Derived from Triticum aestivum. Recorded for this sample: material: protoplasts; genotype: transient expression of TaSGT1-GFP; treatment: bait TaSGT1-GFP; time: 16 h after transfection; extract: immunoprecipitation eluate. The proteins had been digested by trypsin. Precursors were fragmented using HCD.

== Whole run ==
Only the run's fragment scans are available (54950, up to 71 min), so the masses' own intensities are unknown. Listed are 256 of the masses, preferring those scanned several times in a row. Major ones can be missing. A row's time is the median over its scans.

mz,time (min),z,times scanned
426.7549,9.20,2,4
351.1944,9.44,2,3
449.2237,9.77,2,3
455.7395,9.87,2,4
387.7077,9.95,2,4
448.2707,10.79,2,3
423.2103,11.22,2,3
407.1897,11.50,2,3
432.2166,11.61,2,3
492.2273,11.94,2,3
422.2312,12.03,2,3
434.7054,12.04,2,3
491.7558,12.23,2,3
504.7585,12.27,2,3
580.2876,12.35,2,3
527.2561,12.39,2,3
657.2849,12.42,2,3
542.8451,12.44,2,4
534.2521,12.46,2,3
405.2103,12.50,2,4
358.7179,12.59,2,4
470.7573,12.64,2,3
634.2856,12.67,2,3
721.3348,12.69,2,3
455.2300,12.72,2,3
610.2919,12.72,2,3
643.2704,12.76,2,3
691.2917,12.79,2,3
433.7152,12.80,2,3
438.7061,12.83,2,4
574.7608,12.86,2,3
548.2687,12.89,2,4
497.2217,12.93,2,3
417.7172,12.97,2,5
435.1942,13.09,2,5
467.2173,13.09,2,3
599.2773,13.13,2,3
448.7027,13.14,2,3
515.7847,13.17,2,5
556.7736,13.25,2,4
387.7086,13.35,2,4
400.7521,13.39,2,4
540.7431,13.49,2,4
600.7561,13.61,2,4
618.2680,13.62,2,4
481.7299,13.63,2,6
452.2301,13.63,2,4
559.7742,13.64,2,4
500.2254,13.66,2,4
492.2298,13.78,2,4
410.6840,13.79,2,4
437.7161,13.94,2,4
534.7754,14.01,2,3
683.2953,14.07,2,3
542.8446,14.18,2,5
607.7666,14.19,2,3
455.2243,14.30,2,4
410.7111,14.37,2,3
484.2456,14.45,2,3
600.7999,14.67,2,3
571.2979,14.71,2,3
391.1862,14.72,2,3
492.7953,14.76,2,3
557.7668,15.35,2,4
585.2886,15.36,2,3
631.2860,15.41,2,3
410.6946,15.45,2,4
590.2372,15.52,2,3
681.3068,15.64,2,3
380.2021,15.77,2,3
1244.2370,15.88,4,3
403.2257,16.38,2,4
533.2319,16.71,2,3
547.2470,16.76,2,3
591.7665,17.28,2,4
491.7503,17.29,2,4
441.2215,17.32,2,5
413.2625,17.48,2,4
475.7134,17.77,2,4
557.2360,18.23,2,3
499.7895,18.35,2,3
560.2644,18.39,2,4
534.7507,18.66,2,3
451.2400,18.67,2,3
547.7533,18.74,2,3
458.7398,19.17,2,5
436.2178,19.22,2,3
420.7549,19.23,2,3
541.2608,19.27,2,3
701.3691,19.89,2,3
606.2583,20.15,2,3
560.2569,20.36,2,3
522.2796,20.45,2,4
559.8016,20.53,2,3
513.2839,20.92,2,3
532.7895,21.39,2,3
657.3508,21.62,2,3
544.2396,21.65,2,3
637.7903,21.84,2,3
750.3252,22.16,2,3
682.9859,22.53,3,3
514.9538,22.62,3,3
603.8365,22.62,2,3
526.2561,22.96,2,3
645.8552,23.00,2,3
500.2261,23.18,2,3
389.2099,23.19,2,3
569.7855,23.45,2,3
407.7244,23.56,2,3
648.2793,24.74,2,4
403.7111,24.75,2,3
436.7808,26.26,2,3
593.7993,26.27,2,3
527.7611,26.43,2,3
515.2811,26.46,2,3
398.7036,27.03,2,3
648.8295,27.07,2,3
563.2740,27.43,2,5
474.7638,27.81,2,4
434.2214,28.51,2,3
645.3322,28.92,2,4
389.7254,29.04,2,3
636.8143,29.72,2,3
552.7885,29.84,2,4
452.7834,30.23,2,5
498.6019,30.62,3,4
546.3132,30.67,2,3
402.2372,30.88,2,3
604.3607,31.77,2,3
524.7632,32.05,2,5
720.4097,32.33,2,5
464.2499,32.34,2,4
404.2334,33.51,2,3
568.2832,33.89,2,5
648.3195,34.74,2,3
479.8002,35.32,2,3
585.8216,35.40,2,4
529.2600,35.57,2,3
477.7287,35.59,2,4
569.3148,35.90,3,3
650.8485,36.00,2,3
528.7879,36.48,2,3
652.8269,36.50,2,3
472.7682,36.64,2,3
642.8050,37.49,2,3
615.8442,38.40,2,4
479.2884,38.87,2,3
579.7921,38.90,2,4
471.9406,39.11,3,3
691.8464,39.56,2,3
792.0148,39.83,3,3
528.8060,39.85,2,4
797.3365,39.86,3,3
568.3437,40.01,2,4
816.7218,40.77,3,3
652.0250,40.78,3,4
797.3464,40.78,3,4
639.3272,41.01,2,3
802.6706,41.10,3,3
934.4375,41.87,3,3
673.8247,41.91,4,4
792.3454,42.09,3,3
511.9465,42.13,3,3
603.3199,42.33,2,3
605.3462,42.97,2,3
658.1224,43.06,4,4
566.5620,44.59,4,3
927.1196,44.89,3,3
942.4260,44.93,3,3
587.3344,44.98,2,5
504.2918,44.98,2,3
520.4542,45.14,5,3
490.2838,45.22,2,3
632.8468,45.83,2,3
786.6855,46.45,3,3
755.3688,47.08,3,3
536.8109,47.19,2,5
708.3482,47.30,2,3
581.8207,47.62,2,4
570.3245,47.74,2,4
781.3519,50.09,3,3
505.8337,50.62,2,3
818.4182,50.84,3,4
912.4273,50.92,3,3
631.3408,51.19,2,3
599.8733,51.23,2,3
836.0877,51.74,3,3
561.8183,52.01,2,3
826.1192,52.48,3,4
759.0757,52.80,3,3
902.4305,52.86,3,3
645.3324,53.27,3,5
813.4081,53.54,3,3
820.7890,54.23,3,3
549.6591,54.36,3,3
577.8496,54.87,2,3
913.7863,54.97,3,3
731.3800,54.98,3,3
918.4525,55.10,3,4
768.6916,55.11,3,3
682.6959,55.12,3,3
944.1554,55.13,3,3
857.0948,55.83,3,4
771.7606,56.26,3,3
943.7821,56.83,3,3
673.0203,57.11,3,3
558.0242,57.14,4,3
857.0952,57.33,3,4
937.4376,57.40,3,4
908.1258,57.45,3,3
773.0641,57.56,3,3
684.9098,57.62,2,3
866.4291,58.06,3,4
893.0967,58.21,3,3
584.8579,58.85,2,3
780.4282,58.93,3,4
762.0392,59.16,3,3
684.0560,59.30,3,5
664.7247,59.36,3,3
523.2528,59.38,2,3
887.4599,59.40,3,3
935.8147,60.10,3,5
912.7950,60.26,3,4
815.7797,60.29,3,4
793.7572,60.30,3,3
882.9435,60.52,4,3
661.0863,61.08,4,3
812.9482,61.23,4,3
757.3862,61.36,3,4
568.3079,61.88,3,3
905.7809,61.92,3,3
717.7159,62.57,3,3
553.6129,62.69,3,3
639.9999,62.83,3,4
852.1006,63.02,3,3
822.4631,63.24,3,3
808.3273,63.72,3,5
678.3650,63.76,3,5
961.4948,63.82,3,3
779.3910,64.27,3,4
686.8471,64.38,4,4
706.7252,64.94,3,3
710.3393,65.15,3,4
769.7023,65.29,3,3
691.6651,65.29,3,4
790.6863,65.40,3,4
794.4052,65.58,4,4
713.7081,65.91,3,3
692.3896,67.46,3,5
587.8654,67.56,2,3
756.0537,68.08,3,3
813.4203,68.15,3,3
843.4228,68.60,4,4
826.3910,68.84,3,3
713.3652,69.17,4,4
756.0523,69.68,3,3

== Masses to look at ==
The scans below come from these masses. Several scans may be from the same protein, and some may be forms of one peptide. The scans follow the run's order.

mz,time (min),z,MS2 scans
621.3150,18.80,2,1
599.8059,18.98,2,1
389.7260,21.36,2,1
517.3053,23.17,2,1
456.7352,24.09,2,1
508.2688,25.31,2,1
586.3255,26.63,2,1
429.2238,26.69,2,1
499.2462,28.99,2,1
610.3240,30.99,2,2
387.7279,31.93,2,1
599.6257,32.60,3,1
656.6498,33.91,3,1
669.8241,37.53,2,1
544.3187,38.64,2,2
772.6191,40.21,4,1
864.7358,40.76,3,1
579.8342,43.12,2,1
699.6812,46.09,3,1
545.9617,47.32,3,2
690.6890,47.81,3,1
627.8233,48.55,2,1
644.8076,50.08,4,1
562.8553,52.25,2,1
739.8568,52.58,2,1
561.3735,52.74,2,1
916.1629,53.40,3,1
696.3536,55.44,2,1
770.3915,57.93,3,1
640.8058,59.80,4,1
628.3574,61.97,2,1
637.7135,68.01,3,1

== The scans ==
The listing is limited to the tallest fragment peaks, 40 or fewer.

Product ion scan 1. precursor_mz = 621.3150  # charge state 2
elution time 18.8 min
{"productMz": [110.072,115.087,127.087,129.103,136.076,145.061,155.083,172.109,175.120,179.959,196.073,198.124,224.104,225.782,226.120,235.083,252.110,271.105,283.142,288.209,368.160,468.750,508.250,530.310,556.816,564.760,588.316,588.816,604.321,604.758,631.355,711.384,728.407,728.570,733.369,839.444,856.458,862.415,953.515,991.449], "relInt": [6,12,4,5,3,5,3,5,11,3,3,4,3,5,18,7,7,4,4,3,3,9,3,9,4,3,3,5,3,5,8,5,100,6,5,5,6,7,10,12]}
Explained peaks: y1 at 175.120 | y5 at 530.310 | y6 at 631.355 | y7 at 728.407 | y8 at 856.458 | y9 at 953.515 | b2 at 145.061 | y7-NH3 at 711.384 | y8-NH3 at 839.444 | y9-NH3++ at 468.750 | b4-H2O at 271.105 | b5-H2O at 368.160 | int(GP-CO) at 127.087 | int(GP) at 155.083 | int(PQ-CO) at 198.124 | int(PQ) at 226.120 | int(GPQ) at 283.142
Likeliest peptide: GSSGPQPTGANIR (confidence 99%)
Protein: Peptidase C14 caspase domain-containing protein (LOC100415872, A0A9R1JVK9)

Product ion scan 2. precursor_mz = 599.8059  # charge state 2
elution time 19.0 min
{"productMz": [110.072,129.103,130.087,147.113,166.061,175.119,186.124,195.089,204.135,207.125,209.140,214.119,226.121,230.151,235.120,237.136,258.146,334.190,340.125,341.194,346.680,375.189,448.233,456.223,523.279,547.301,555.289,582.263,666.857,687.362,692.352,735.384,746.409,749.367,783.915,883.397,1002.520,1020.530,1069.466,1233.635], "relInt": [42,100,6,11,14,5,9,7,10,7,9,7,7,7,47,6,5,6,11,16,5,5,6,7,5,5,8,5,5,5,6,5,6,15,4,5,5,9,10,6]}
Explained peaks: y1 at 147.113 | y6 at 746.409 | b3 at 340.125 | y1-H2O at 129.103 | y1-NH3 at 130.087 | y2-NH3 at 258.146 | imm H at 110.072
Likeliest peptide: SDHLTELQQK (confidence 90%)
Protein: Chalcone synthase (LOC123135413, A0A3B6PDB0)

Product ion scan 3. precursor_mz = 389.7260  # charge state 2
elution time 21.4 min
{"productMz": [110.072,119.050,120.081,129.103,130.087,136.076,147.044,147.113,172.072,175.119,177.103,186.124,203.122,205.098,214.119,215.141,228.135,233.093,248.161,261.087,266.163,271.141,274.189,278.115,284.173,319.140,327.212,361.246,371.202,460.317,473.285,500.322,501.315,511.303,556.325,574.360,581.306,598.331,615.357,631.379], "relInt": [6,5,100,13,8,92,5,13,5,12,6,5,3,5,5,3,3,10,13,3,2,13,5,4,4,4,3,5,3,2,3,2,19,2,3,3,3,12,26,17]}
Explained peaks: y1 at 147.113 | y2 at 248.161 | y3 at 361.246 | y4 at 460.317 | y5 at 574.360 | y6 at 631.379 | b2 at 205.098 | b3 at 319.140 | y1-H2O at 129.103 | y1-NH3 at 130.087 | a2 at 177.103 | int(GNV) at 271.141 | imm F at 120.081
Likeliest peptide: FGNVITK (confidence 99%)
Protein: Cullin-associated NEDD8-dissociated protein 1 (LOC123102213, A0A3B6KBE5)

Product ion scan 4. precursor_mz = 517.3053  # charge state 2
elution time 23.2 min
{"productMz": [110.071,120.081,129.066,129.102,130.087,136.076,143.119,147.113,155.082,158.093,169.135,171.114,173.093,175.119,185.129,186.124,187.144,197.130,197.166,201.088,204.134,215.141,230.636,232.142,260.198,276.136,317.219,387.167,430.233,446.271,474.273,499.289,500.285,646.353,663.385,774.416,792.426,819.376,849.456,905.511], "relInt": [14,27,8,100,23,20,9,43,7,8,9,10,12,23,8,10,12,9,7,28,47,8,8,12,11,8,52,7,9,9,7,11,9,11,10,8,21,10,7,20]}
Explained peaks: y1 at 147.113 | y2 at 260.198 | y5 at 663.385 | y6 at 792.426 | y7 at 905.511 | b4 at 499.289 | b5 at 646.353 | b6 at 774.416 | y1-H2O at 129.102 | y1-NH3 at 130.087 | imm F at 120.081
Likeliest peptide: KLEQFQLK (confidence 99%)
Protein: GOLD domain-containing protein (CFC21_006231, A0A9R1DBC6)

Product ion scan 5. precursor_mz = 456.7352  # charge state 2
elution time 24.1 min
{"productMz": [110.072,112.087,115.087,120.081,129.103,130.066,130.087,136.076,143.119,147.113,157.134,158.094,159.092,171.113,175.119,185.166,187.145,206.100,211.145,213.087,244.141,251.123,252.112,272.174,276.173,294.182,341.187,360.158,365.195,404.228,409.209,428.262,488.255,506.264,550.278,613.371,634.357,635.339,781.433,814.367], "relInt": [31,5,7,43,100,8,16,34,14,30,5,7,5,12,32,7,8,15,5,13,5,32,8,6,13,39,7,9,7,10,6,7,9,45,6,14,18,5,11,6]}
Explained peaks: y1 at 147.113 | y2 at 294.182 | y3 at 409.209 | y4 at 506.264 | y5 at 634.357 | y6 at 781.433 | y1-H2O at 129.103 | y1-NH3 at 130.087 | y2-H2O at 276.173 | y4-H2O at 488.255 | a2 at 251.123 | int(PDF) at 360.158 | imm F at 120.081
Likeliest peptide: MFKPDFK (confidence 98%)
Protein: Cullin-1 (LOC123191196, A0A1D6RH05)

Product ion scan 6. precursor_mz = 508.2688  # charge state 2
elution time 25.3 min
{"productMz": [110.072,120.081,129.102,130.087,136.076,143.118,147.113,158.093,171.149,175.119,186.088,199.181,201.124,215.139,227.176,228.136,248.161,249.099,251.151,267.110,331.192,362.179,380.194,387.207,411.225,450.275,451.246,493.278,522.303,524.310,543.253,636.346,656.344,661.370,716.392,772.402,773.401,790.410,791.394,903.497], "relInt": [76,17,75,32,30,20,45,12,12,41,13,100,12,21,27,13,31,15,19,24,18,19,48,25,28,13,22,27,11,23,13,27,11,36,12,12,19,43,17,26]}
Explained peaks: y1 at 175.119 | y4 at 522.303 | y5 at 636.346 | y6 at 773.401 | y6++ at 387.207 | b3 at 380.194 | y1-NH3 at 158.093 | b3-H2O at 362.179 | a2 at 215.139 | imm H at 110.072 | imm F at 120.081
Likeliest peptide: EIHNLFSR (confidence 98%)
Protein: RRM domain-containing protein (LOC123151096, A0A3B6R953)

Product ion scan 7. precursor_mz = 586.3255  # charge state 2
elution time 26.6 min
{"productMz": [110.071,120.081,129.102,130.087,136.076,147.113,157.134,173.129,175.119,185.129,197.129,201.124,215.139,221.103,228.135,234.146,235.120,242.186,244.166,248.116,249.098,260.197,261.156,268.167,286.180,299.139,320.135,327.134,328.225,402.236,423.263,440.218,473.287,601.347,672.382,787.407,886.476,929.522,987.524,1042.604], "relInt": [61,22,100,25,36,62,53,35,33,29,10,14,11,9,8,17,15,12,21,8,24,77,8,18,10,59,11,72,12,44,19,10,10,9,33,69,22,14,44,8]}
Explained peaks: y1 at 175.119 | y4 at 473.287 | y5 at 601.347 | y6 at 672.382 | y7 at 787.407 | y8 at 886.476 | y9 at 987.524 | b2 at 185.129 | b3 at 286.180 | b3-H2O at 268.167 | a2 at 157.134
Likeliest peptide: AITVDAQAVQR (confidence 99%)
Protein: AP-1 complex subunit gamma (A0A3B6QNJ0)

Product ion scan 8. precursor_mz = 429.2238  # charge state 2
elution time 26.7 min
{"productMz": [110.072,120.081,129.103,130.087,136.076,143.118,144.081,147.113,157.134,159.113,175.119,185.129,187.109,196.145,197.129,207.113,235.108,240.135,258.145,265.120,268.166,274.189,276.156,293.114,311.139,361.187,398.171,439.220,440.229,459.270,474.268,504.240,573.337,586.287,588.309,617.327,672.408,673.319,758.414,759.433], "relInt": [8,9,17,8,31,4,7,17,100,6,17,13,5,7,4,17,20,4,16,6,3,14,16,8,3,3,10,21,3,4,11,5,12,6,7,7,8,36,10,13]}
Explained peaks: y1 at 147.113 | y2 at 276.156 | y3 at 439.220 | y4 at 586.287 | y5 at 673.319 | b2 at 185.129 | y1-H2O at 129.103 | y1-NH3 at 130.087 | y2-H2O at 258.145 | a2 at 157.134 | int(SF-CO) at 207.113 | int(SF) at 235.108 | int(YE-CO) at 265.120 | int(YE) at 293.114 | int(FY) at 311.139 | int(SFY) at 398.171 | imm F at 120.081 | imm Y at 136.076
Likeliest peptide: AISFYEK (confidence 99%)
Protein: lactoylglutathione lyase (CFC21_074223, A0A9R1HN89)

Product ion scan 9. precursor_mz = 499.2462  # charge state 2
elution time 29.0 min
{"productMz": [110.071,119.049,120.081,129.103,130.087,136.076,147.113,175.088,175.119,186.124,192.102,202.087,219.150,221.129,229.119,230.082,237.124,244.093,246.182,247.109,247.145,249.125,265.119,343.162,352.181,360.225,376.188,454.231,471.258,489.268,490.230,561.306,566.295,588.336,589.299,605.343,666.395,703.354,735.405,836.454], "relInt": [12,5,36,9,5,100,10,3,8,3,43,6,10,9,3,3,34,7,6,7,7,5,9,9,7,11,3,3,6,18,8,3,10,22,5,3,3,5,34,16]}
Explained peaks: y1 at 175.119 | y4 at 566.295 | y5 at 703.354 | y5++ at 352.181 | imm H at 110.071 | imm F at 120.081 | imm Y at 136.076
Likeliest peptide: FFHYLDR (confidence 85%)
Protein: Cullin-1 (LOC123191196, A0A1D6RH05)

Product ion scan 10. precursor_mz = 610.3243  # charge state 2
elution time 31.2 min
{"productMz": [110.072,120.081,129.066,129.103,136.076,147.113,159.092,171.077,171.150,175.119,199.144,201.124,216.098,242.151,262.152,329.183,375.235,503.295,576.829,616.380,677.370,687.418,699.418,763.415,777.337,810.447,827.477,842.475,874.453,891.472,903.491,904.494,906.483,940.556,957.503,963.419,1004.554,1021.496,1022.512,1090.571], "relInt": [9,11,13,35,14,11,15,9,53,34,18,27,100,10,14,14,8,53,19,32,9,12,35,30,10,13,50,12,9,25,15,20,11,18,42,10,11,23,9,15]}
Explained peaks: y1 at 175.119 | y2 at 262.152 | y3 at 375.235 | y5 at 503.295 | y6 at 616.380 | y7 at 763.415 | y8 at 891.472 | y9 at 1004.554 | b2 at 216.098 | b3 at 329.183 | y7-CH4SO at 699.418 | y8-CH4SO at 827.477 | y8-NH3 at 874.453 | y9-CH4SO at 940.556 | int(IGA) at 242.151
Likeliest peptide: TNIQM[+15.9949]IGALSR (confidence 99%)
Protein: Cullin-associated NEDD8-dissociated protein 1 (LOC123102213, A0A3B6KBE5)

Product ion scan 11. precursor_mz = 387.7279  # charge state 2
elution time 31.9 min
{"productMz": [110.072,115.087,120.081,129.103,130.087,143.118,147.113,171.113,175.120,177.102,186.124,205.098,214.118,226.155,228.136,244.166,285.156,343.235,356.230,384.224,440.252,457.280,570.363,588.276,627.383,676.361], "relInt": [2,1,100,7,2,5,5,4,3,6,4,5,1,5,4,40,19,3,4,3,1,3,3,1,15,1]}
Explained peaks: y1 at 147.113 | y2 at 244.166 | y3 at 343.235 | y4 at 457.280 | y5 at 570.363 | y6 at 627.383 | b2 at 205.098 | y1-H2O at 129.103 | y1-NH3 at 130.087 | y2-H2O at 226.155 | y4-NH3 at 440.252 | a2 at 177.102 | int(GI-CO) at 143.118 | int(GI) at 171.113 | int(NV-CO) at 186.124 | int(NV) at 214.118 | int(IN) at 228.136 | int(GIN) at 285.156 | int(GINV) at 384.224 | imm F at 120.081
Likeliest peptide: FGINVPK (confidence 99%)
Protein: Succinate--CoA ligase [ADP-forming] subunit beta, mitochondrial (CFC21_083678, A0A9R1I989)

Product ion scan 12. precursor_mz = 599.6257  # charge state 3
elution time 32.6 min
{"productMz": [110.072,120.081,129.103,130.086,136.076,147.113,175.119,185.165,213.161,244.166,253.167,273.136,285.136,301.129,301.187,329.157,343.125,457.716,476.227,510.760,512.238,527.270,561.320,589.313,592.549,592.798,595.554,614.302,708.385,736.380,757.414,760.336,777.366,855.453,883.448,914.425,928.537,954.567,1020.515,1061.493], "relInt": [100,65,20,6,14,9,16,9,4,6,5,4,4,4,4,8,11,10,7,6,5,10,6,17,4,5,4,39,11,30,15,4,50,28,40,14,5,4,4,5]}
Explained peaks: y1 at 175.119 | y5 at 527.270 | y6 at 614.302 | y7 at 777.366 | y8 at 914.425 | y8++ at 457.716 | y9 at 1061.493 | b3 at 329.157 | b4 at 476.227 | b5 at 589.313 | b6 at 736.380 | b7 at 883.448 | b8 at 1020.515 | b8++ at 510.760 | y7-NH3 at 760.336 | a6 at 708.385 | a7 at 855.453 | int(HY-CO) at 273.136 | int(FH) at 285.136 | int(HY) at 301.129 | imm H at 110.072 | imm F at 120.081 | imm Y at 136.076
Likeliest peptide: RGDFLFFHYSGHGTR (confidence 99%)
Protein: Peptidase C14 caspase domain-containing protein (LOC100415872, A0A9R1JVK9)

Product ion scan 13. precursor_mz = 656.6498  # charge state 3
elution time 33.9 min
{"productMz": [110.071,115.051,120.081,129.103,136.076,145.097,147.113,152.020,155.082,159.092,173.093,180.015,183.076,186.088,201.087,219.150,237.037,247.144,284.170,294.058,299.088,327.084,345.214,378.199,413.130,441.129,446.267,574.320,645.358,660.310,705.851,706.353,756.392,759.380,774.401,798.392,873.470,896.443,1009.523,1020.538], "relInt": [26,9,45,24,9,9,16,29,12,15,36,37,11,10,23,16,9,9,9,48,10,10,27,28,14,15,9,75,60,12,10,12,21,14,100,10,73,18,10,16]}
Explained peaks: y1 at 147.113 | y2 at 284.170 | y5 at 660.310 | y6 at 759.380 | y7 at 896.443 | y8 at 1009.523 | y11++ at 705.851 | y13++ at 798.392 | b2 at 201.087 | y1-H2O at 129.103 | b2-H2O at 183.076 | a2 at 173.093 | imm H at 110.071 | imm F at 120.081 | imm W at 159.092 | y11++ isotope at 706.353
Likeliest peptide: EAATGQWSQLHVFDNHK (confidence 99%)
Protein: Uncharacterized protein (CFC21_019287, A0A9R1J4Y9)

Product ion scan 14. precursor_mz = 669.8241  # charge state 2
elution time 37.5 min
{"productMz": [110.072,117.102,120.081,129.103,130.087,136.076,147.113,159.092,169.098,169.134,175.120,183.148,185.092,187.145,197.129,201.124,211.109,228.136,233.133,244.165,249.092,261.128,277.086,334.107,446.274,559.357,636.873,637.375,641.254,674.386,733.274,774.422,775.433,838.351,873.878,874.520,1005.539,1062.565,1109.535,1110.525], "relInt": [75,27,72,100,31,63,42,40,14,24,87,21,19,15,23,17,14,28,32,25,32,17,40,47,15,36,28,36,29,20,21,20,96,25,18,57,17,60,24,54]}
Explained peaks: y1 at 175.120 | y4 at 446.274 | y5 at 559.357 | y6 at 674.386 | y7 at 775.433 | y9 at 1005.539 | y10 at 1062.565 | b2 at 277.086 | b3 at 334.107 | a2 at 249.092
Likeliest peptide: M[+15.9949]EGMVTDLTVAR (confidence 99%)
Protein: Cullin-1 (LOC123191196, A0A1D6RH05)

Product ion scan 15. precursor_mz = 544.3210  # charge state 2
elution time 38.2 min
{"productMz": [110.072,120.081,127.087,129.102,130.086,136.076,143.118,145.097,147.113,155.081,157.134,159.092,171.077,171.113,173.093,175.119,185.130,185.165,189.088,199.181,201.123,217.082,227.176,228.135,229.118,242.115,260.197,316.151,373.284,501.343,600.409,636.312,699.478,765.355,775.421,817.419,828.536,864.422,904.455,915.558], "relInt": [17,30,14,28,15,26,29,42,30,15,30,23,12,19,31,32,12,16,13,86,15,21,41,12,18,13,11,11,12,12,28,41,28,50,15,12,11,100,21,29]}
Explained peaks: y1 at 147.113 | y2 at 260.197 | y3 at 373.284 | y4 at 501.343 | y5 at 600.409 | y6 at 699.478 | y8 at 915.558 | b2 at 173.093 | y1-H2O at 129.102 | y1-NH3 at 130.086 | b2-H2O at 155.081 | b3-H2O at 242.115 | a2 at 145.097 | int(SEV) at 316.151
Likeliest peptide: ATSEVVQLLK (confidence 99%)
Protein: Cullin-associated NEDD8-dissociated protein 1 (LOC123102213, A0A3B6KBE5)

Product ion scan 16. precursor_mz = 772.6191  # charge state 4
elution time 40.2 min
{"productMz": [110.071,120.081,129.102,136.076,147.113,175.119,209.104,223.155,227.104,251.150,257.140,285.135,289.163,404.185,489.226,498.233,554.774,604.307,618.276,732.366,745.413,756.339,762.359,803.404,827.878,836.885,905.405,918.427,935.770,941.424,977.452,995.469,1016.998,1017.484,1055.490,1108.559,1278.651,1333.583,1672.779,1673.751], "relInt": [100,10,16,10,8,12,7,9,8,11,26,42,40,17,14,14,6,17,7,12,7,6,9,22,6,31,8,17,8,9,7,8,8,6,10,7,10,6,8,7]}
Explained peaks: y1 at 175.119 | y2 at 289.163 | y3 at 404.185 | y5 at 604.307 | y6 at 732.366 | y7 at 803.404 | y8 at 918.427 | y9 at 1055.490 | y11 at 1333.583 | y14 at 1672.779 | y14++ at 836.885 | y15++ at 905.405 | b2 at 285.135 | b8 at 995.469 | b8++ at 498.233 | b9 at 1108.559 | b9++ at 554.774 | b11 at 1278.651 | b17++ at 1016.998 | b19+++ at 762.359 | y14-H2O++ at 827.878 | b8-H2O at 977.452 | b8-H2O++ at 489.226 | a2 at 257.140 | int(AH) at 209.104 | int(HL-CO) at 223.155 | int(PE) at 227.104 | int(HL) at 251.150 | int(PELYD) at 618.276 | imm H at 110.071 | imm F at 120.081 | imm Y at 136.076
Likeliest peptide: HFHLTEETLVAHPELYDHDAQSLDNR (confidence 99%)
Protein: Chalcone synthase (LOC123135413, A0A3B6PDB0)

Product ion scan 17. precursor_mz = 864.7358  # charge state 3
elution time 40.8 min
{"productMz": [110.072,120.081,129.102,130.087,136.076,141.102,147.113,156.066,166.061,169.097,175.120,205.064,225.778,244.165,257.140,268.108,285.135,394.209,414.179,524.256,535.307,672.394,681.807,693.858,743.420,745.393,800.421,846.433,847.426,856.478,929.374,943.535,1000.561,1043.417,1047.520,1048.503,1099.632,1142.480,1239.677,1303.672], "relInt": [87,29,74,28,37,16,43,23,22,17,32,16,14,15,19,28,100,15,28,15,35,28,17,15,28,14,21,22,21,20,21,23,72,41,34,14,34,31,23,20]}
Explained peaks: y1 at 147.113 | y5 at 672.394 | y6 at 743.420 | y8 at 943.535 | y9 at 1000.561 | y10 at 1099.632 | y12 at 1303.672 | b2 at 285.135 | b3 at 414.179 | b9 at 929.374 | b11 at 1043.417 | b12 at 1142.480 | y1-H2O at 129.102 | y1-NH3 at 130.087 | a2 at 257.140 | int(M[+15.9949]G) at 205.064 | imm H at 110.072 | imm F at 120.081
Likeliest peptide: FHEGGSGEQGGVM[+15.9949]GM[+15.9949]VGSLAHQFLK (confidence 99%)
Protein: Peptidase C14 caspase domain-containing protein (LOC100415872, A0A9R1JVK9)

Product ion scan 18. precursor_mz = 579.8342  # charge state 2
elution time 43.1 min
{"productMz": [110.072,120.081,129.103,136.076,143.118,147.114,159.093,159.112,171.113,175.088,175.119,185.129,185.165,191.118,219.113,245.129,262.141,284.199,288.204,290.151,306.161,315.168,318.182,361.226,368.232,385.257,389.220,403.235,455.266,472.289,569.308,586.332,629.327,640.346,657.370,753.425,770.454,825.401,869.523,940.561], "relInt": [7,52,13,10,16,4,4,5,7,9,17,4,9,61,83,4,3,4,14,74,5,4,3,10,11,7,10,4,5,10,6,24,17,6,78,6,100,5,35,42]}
Explained peaks: y1 at 175.119 | y2 at 288.204 | y3 at 385.257 | y4 at 472.289 | y5 at 586.332 | y6 at 657.370 | y7 at 770.454 | y8 at 869.523 | y9 at 940.561 | b2 at 219.113 | b3 at 290.151 | b4 at 389.220 | y3-NH3 at 368.232 | y4-NH3 at 455.266 | y5-NH3 at 569.308 | y6-NH3 at 640.346 | y7-NH3 at 753.425 | a2 at 191.118 | a4 at 361.226 | int(AV-CO) at 143.118 | int(AV) at 171.113 | int(IA) at 185.129 | int(AVI) at 284.199 | int(FAV) at 318.182 | imm F at 120.081
Likeliest peptide: AFAVIANSPLR (confidence 90%); alternatively AFAVLANSPLR (confidence 10%)
Protein: Cullin-associated NEDD8-dissociated protein 1 (LOC123102213, A0A3B6KBE5)

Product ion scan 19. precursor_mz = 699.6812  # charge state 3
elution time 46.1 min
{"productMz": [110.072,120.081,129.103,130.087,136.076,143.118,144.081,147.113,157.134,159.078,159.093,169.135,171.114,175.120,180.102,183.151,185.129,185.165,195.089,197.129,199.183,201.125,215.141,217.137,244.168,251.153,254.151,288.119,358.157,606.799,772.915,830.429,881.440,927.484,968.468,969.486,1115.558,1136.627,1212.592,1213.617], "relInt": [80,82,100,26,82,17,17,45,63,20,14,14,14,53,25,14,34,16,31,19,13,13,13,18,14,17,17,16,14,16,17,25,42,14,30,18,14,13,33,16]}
Explained peaks: y1 at 147.113 | y7 at 881.440 | y8 at 968.468 | y10 at 1212.592 | y10++ at 606.799 | b2 at 185.129 | y1-H2O at 129.103 | y1-NH3 at 130.087 | b3-H2O at 254.151 | a2 at 157.134 | a3 at 244.168 | int(SA) at 159.078 | int(LS) at 201.125 | int(HL) at 251.153 | int(SAE) at 288.119 | imm H at 110.072 | imm F at 120.081
Likeliest peptide: ALSAELAAASPFSPEEEHLK (confidence 90%)
Protein: GOLD domain-containing protein (CFC21_006231, A0A9R1DBC6)

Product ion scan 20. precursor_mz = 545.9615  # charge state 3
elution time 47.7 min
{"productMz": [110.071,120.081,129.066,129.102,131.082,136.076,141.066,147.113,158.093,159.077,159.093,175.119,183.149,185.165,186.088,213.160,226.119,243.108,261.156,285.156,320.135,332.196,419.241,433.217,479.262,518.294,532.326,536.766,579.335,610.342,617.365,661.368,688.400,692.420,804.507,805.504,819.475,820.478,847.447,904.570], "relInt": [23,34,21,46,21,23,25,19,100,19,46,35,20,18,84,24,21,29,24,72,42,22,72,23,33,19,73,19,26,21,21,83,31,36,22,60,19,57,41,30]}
Explained peaks: y1 at 147.113 | y5 at 518.294 | y6 at 617.365 | y7 at 688.400 | b2 at 159.077 | y1-H2O at 129.102 | b2-H2O at 141.066 | a2 at 131.082 | imm Y at 136.076
Likeliest peptide: SAASYALGNIAVGNLSK (confidence 90%)
Protein: Cullin-associated NEDD8-dissociated protein 1 (LOC123102213, A0A3B6KBE5)
Probably co-isolated: AGNWELPFR, 2+, precursor 545.28. Ions: b2 at 129.066 | y1 at 175.119 | b3 at 243.108 | y3 at 419.241 | y4 at 532.326 | y5 at 661.368 | y6 at 847.447

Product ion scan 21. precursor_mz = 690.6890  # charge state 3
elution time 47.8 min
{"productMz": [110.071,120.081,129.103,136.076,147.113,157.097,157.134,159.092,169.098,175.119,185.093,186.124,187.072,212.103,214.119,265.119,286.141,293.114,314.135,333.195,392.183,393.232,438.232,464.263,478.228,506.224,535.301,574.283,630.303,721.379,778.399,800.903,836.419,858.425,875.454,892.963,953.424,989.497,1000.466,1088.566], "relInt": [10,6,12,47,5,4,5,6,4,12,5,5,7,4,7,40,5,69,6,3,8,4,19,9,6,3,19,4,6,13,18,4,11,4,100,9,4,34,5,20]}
Explained peaks: y1 at 175.119 | y10++ at 630.303 | y13++ at 800.903 | y14++ at 836.419 | y15++ at 892.963 | b2 at 187.072 | b3 at 286.141
Likeliest peptide: DAVIALIDQEREGEQIDR (confidence 90%)
Protein: Cullin-1 (LOC123191196, A0A1D6RH05)

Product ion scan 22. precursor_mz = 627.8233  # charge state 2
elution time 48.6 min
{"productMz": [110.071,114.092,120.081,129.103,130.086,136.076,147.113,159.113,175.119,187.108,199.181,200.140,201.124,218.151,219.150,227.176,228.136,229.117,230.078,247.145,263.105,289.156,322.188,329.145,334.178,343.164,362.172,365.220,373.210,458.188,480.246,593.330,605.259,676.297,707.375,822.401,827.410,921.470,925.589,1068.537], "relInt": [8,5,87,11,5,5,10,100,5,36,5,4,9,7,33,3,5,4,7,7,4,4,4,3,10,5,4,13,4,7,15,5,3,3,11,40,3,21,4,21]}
Explained peaks: y1 at 147.113 | y2 at 218.151 | y3 at 365.220 | y4 at 480.246 | y5 at 593.330 | y6 at 707.375 | y7 at 822.401 | y8 at 921.470 | y9 at 1068.537 | b2 at 187.108 | b3 at 334.178 | y1-H2O at 129.103 | y1-NH3 at 130.086 | y2-H2O at 200.140 | y2-NH3 at 201.124 | a2 at 159.113 | int(VF-CO) at 219.150 | int(NI) at 228.136 | int(ID) at 229.117 | int(DN) at 230.078 | int(VF) at 247.145 | int(DF) at 263.105 | int(VDN) at 329.145 | int(DNI) at 343.164 | int(FVD) at 362.172 | int(DNID) at 458.188 | imm F at 120.081
Likeliest peptide: SVFVDNIDFAK (confidence 99%)
Protein: lactoylglutathione lyase (CFC21_074223, A0A9R1HN89)

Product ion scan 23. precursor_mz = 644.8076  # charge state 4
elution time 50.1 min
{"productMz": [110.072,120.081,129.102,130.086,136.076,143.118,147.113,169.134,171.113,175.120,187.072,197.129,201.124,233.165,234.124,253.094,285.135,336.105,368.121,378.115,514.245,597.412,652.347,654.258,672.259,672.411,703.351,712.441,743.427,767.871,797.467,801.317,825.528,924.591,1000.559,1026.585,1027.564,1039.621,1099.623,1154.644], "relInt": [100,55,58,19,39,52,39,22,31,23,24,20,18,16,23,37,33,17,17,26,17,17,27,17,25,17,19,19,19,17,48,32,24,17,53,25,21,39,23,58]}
Relative to scan 17, the neutral mass is about 15.98 Da lighter. The peaks in common include scan 17's b2, y1, y6, y9 and y10.
Explained peaks: y1 at 147.113 | y6 at 743.427 | y9 at 1000.559 | y10 at 1099.623 | y12++ at 652.347 | b2 at 285.135 | b8 at 801.317 | y1-H2O at 129.102 | y1-NH3 at 130.086 | b7-H2O at 654.258 | int(MGM[+15.9949]) at 336.105 | imm H at 110.072 | imm F at 120.081
Likeliest peptide: FHEGGSGEQGGVMGM[+15.9949]VGSLAHQFLK (confidence 85%); alternatively FHEGGSGEQGGVM[+15.9949]GMVGSLAHQFLK (confidence 5%)
Protein: Peptidase C14 caspase domain-containing protein (LOC100415872, A0A9R1JVK9)

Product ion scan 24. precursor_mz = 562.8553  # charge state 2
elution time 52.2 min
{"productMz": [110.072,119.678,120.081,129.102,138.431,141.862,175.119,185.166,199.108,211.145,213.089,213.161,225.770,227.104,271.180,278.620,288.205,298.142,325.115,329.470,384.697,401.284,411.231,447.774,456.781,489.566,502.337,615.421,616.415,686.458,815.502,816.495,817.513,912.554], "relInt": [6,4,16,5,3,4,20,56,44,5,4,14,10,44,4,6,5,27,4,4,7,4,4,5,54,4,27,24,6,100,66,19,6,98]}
Explained peaks: y1 at 175.119 | y2 at 288.205 | y4 at 502.337 | y5 at 615.421 | y6 at 686.458 | y7 at 815.502 | y8 at 912.554 | y8++ at 456.781 | b2 at 213.161 | y2-NH3 at 271.180 | y8-H2O++ at 447.774 | a2 at 185.166 | int(PE-CO) at 199.108 | int(LP) at 211.145 | int(PE) at 227.104 | int(PEA) at 298.142
Likeliest peptide: VLPEALTLIR (confidence 99%)
Protein: a variant or close relative of Cullin-associated NEDD8-dissociated protein 1 (LOC123102213, A0A3B6KBE5)

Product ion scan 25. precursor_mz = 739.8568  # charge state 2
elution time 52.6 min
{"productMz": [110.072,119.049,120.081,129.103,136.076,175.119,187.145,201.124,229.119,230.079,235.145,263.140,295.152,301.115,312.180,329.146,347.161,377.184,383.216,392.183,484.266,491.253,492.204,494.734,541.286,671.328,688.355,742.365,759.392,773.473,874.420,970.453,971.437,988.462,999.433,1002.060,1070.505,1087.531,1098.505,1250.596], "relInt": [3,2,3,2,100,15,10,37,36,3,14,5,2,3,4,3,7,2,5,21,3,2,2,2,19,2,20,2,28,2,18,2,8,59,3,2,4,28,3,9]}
Explained peaks: y1 at 175.119 | y2 at 312.180 | y3 at 383.216 | y4 at 484.266 | y5 at 541.286 | y6 at 688.355 | y7 at 759.392 | y8 at 874.420 | y9 at 988.462 | y9++ at 494.734 | y10 at 1087.531 | y11 at 1250.596 | b2 at 229.119 | b3 at 392.183 | b4 at 491.253 | y2-NH3 at 295.152 | y6-NH3 at 671.328 | y7-NH3 at 742.365 | y9-H2O at 970.453 | y9-NH3 at 971.437 | y10-NH3 at 1070.505 | a2 at 201.124 | int(ND) at 230.079 | int(YV-CO) at 235.145 | int(YV) at 263.140 | int(NDA) at 301.115 | int(VND) at 329.146 | int(YVN) at 377.184 | imm H at 110.072 | imm F at 120.081 | imm Y at 136.076
Likeliest peptide: DLYVNDAFGTAHR (confidence 99%)

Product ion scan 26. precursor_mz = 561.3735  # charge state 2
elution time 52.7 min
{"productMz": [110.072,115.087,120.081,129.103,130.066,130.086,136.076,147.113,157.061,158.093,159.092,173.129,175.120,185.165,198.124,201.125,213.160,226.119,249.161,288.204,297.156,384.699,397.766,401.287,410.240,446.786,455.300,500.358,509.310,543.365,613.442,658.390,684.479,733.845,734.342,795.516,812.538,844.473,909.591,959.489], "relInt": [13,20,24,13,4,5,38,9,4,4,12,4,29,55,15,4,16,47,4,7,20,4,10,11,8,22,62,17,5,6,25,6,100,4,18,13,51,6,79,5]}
Explained peaks: y1 at 175.120 | y2 at 288.204 | y3 at 401.287 | y4 at 500.358 | y5 at 613.442 | y6 at 684.479 | y7 at 812.538 | y8 at 909.591 | y8++ at 455.300 | b2 at 213.160 | b5 at 509.310 | y1-NH3 at 158.093 | y7-NH3 at 795.516 | y8-NH3++ at 446.786 | a2 at 185.165 | int(PQ-CO) at 198.124 | int(PQ) at 226.119 | int(PQA) at 297.156 | int(LPQA) at 410.240
Likeliest peptide: VLPQALVLIR (confidence 99%)
Protein: Cullin-associated NEDD8-dissociated protein 1 (LOC123102213, A0A3B6KBE5)

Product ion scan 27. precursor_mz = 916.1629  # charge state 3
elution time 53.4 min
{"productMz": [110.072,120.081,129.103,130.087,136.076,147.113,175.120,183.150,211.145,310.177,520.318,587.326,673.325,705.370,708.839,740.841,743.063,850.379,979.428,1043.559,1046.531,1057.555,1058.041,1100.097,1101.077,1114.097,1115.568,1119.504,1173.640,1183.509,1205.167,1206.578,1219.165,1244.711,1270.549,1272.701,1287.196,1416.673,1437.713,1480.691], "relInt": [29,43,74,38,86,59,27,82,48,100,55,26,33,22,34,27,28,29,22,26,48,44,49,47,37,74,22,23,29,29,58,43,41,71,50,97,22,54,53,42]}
Explained peaks: y1 at 147.113 | y2 at 310.177 | y4 at 520.318 | b12 at 1437.713 | b17++ at 1057.555 | b18++ at 1114.097 | b20++ at 1219.165 | y1-H2O at 129.103 | y1-NH3 at 130.087 | imm H at 110.072 | imm F at 120.081 | imm Y at 136.076
Likeliest peptide: VLRPNFEEHSIDFRPYIIPIYK (confidence 60%)
Protein: a variant or close relative of Cullin-associated NEDD8-dissociated protein 1 (LOC123102213, A0A3B6KBE5), if the peptide is right

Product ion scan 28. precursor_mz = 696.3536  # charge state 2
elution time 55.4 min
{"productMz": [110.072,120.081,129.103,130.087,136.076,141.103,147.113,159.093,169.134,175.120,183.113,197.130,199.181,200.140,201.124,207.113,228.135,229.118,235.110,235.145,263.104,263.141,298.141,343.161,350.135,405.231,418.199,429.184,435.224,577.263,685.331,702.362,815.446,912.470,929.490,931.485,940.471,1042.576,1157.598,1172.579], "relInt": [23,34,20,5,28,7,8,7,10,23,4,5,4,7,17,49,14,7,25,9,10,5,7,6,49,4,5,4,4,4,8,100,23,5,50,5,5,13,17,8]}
Explained peaks: y1 at 175.120 | y3 at 405.231 | y6 at 702.362 | y7 at 815.446 | y8 at 929.490 | y9 at 1042.576 | y10 at 1157.598 | b2 at 235.110 | b3 at 350.135 | b5 at 577.263 | y6-NH3 at 685.331 | y8-NH3 at 912.470 | a2 at 207.113 | int(IN-CO) at 200.140 | int(DI-CO) at 201.124 | int(IN) at 228.135 | int(DI) at 229.118 | int(FD) at 263.104 | int(PAE) at 298.141 | int(DIN) at 343.161 | int(PAEM) at 429.184 | imm F at 120.081
Likeliest peptide: SFDINLPAEMVR (confidence 50%); alternatively SFDLNLPAEMVR (confidence 50%)
Protein: a variant or close relative of Cullin-1 (LOC123191196, A0A1D6RH05)

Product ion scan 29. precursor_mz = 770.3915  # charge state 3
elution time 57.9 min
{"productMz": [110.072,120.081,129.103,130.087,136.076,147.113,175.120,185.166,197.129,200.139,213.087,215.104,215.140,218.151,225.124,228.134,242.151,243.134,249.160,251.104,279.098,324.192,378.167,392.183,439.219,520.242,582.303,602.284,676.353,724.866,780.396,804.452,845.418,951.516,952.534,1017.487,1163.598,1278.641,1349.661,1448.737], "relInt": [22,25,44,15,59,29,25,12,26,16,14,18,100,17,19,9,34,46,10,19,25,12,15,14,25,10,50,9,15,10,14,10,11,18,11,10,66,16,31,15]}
Explained peaks: y1 at 147.113 | y2 at 218.151 | y6 at 676.353 | y7 at 804.452 | y8 at 951.516 | y10 at 1163.598 | y10++ at 582.303 | y12 at 1349.661 | y13 at 1448.737 | y13++ at 724.866 | b2 at 243.134 | y1-H2O at 129.103 | y1-NH3 at 130.087 | y2-H2O at 200.139 | b2-H2O at 225.124 | b3-H2O at 324.192 | b4-H2O at 439.219 | b5-H2O at 602.284 | a2 at 215.140 | int(DP) at 213.087 | int(VD) at 215.104 | int(QV) at 228.134 | int(LQ) at 242.151 | int(DY-CO) at 251.104 | int(DY) at 279.098 | int(VDY) at 378.167 | int(DYL) at 392.183 | int(DYLQ) at 520.242 | imm F at 120.081 | imm Y at 136.076
Likeliest peptide: ELVDYLQVADPDFKEDLTAK (confidence 99%)
Protein: AP-1 complex subunit gamma (A0A3B6QNJ0)

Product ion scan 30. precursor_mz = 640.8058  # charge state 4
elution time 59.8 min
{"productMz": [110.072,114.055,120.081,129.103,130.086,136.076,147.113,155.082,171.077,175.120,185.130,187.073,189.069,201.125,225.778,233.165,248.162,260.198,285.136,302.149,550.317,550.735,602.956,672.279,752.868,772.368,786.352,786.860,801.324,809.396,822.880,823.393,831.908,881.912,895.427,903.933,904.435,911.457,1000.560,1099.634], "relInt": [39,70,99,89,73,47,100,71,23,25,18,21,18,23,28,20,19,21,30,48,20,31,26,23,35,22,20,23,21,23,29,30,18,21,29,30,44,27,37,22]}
Compared with scan 23, the neutral mass is about 16.01 Da lighter. Shared peaks include scan 23's b2, b8, y1, y9 and y10.
Explained peaks: y1 at 147.113 | y2 at 260.198 | y9 at 1000.560 | y10 at 1099.634 | y10++ at 550.317 | b2 at 285.136 | b7 at 672.279 | b8 at 801.324 | y1-H2O at 129.103 | y1-NH3 at 130.086 | imm H at 110.072 | imm F at 120.081
Likeliest peptide: FHEGGSGEQGGVMGMVGSLAHQFLK (confidence 90%)
Protein: Peptidase C14 caspase domain-containing protein (LOC100415872, A0A9R1JVK9)

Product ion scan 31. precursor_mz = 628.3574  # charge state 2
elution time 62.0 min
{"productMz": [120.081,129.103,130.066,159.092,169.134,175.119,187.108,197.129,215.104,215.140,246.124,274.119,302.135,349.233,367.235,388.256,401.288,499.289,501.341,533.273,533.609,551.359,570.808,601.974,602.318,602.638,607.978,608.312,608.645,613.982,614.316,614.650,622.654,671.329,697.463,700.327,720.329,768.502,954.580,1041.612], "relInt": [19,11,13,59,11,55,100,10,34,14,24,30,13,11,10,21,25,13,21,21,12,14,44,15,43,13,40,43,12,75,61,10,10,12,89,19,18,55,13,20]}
Explained peaks: y4 at 388.256 | y5 at 501.341 | y7 at 697.463 | y7++ at 349.233 | y8 at 768.502 | y9 at 954.580 | y10 at 1041.612 | b2 at 215.104 | b3 at 302.135 | y1-H2O at 129.103 | a2 at 187.108 | int(PVLG) at 367.235 | int(PVLGLA) at 551.359 | imm W at 159.092
Likeliest peptide: DVSWAPVLGLAK (confidence 99%)
Protein: Uncharacterized protein (CFC21_019287, A0A9R1J4Y9)

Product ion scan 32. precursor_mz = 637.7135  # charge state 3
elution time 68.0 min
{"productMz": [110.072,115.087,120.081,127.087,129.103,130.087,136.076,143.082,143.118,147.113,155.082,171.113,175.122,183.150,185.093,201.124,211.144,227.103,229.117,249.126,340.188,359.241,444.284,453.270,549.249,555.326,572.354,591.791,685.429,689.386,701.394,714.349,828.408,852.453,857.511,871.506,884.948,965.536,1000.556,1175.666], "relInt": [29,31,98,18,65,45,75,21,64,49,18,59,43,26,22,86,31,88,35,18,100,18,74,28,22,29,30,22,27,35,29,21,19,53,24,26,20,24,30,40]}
Explained peaks: y1 at 147.113 | y6 at 689.386 | y7 at 852.453 | y8 at 965.536 | y10 at 1175.666 | b2 at 171.113 | y1-H2O at 129.103 | y1-NH3 at 130.087 | a2 at 143.118 | int(LPE) at 340.188 | int(LLPE) at 453.270 | imm Y at 136.076
Likeliest peptide: GLLPELLPLLYDQTVVK (confidence 90%)
Protein: Cullin-associated NEDD8-dissociated protein 1 (LOC123102213, A0A3B6KBE5)

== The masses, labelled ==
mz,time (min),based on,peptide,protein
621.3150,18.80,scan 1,GSSGPQPTGANIR,Peptidase C14 caspase domain-containing protein (A0A9R1JVK9)
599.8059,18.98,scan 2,SDHLTELQQK,Chalcone synthase (A0A3B6PDB0)
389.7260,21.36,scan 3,FGNVITK,Cullin-associated NEDD8-dissociated protein 1 (A0A3B6KBE5)
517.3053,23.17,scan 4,KLEQFQLK,GOLD domain-containing protein (A0A9R1DBC6)
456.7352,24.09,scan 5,MFKPDFK,Cullin-1 (A0A1D6RH05)
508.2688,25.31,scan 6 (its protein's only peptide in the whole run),EIHNLFSR,RRM domain-containing protein (A0A3B6R953) (rests on one peptide)
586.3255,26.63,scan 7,AITVDAQAVQR,AP-1 complex subunit gamma (A0A3B6QNJ0)
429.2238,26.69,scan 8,AISFYEK,lactoylglutathione lyase (A0A9R1HN89)
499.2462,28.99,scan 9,FFHYLDR,Cullin-1 (A0A1D6RH05)
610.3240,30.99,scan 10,TNIQM[+15.9949]IGALSR,Cullin-associated NEDD8-dissociated protein 1 (A0A3B6KBE5)
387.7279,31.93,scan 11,FGINVPK,"Succinate--CoA ligase [ADP-forming] subunit beta, mitochondrial (A0A9R1I989)"
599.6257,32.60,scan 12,RGDFLFFHYSGHGTR,Peptidase C14 caspase domain-containing protein (A0A9R1JVK9)
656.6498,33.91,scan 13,EAATGQWSQLHVFDNHK,Uncharacterized protein (A0A9R1J4Y9)
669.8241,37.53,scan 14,M[+15.9949]EGMVTDLTVAR,Cullin-1 (A0A1D6RH05)
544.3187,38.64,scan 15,ATSEVVQLLK,Cullin-associated NEDD8-dissociated protein 1 (A0A3B6KBE5)
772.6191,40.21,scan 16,HFHLTEETLVAHPELYDHDAQSLDNR,Chalcone synthase (A0A3B6PDB0)
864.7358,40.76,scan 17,FHEGGSGEQGGVM[+15.9949]GM[+15.9949]VGSLAHQFLK,Peptidase C14 caspase domain-containing protein (A0A9R1JVK9)
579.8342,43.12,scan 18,AFAVIANSPLR,Cullin-associated NEDD8-dissociated protein 1 (A0A3B6KBE5)
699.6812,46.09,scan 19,ALSAELAAASPFSPEEEHLK,GOLD domain-containing protein (A0A9R1DBC6)
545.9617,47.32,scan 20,SAASYALGNIAVGNLSK,Cullin-associated NEDD8-dissociated protein 1 (A0A3B6KBE5)
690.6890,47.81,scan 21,DAVIALIDQEREGEQIDR,Cullin-1 (A0A1D6RH05)
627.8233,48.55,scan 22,SVFVDNIDFAK,lactoylglutathione lyase (A0A9R1HN89)
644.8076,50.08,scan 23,FHEGGSGEQGGVMGM[+15.9949]VGSLAHQFLK (site uncertain),Peptidase C14 caspase domain-containing protein (A0A9R1JVK9)
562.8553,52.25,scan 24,VLPEALTLIR,a variant or close relative of Cullin-associated NEDD8-dissociated protein 1 (A0A3B6KBE5)
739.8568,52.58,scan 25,DLYVNDAFGTAHR,-
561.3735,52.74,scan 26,VLPQALVLIR,Cullin-associated NEDD8-dissociated protein 1 (A0A3B6KBE5)
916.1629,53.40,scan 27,VLRPNFEEHSIDFRPYIIPIYK (uncertain),"a variant or close relative of Cullin-associated NEDD8-dissociated protein 1 (A0A3B6KBE5), if the peptide is right"
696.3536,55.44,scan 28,SFDINLPAEMVR (I or L uncertain),a variant or close relative of Cullin-1 (A0A1D6RH05)
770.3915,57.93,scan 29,ELVDYLQVADPDFKEDLTAK,AP-1 complex subunit gamma (A0A3B6QNJ0)
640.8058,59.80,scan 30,FHEGGSGEQGGVMGMVGSLAHQFLK,Peptidase C14 caspase domain-containing protein (A0A9R1JVK9)
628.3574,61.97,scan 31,DVSWAPVLGLAK,Uncharacterized protein (A0A9R1J4Y9)
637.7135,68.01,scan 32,GLLPELLPLLYDQTVVK,Cullin-associated NEDD8-dissociated protein 1 (A0A3B6KBE5)

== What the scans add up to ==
- Scans 1, 12, 17, 23 and 30: 3 peptides of Peptidase C14 caspase domain-containing protein (LOC100415872, A0A9R1JVK9). These scans cover residues 52-64, 76-90 and 266-290 of its 405 residues.
- Scans 2 and 16: 2 peptides of Chalcone synthase (LOC123135413, A0A3B6PDB0). These scans cover residues 62-71 and 85-110 of its 411 residues.
- Scans 3, 10, 15, 18, 20, 24, 26 and 32: 8 peptides of Cullin-associated NEDD8-dissociated protein 1 (LOC123102213, A0A3B6KBE5) or of its close relatives. Scan 27 may belong here too.
- Scans 4 and 19: 2 peptides of GOLD domain-containing protein (CFC21_006231, A0A9R1DBC6). These scans cover residues 40-59 and 125-132 of its 433 residues.
- Scans 5, 9, 14, 21 and 28: 5 peptides of Cullin-1 (LOC123191196, A0A1D6RH05) or of its close relatives.
- Scans 7 and 29: 2 peptides of AP-1 complex subunit gamma (A0A3B6QNJ0). These scans cover residues 341-351 and 390-409 of its 897 residues.
- Scans 8 and 22: 2 peptides of lactoylglutathione lyase (CFC21_074223, A0A9R1HN89). These scans cover residues 234-240 and 339-349 of its 352 residues.
- Scans 13 and 31: 2 peptides of Uncharacterized protein (CFC21_019287, A0A9R1J4Y9). These scans cover residues 88-104 and 215-226 of its 317 residues.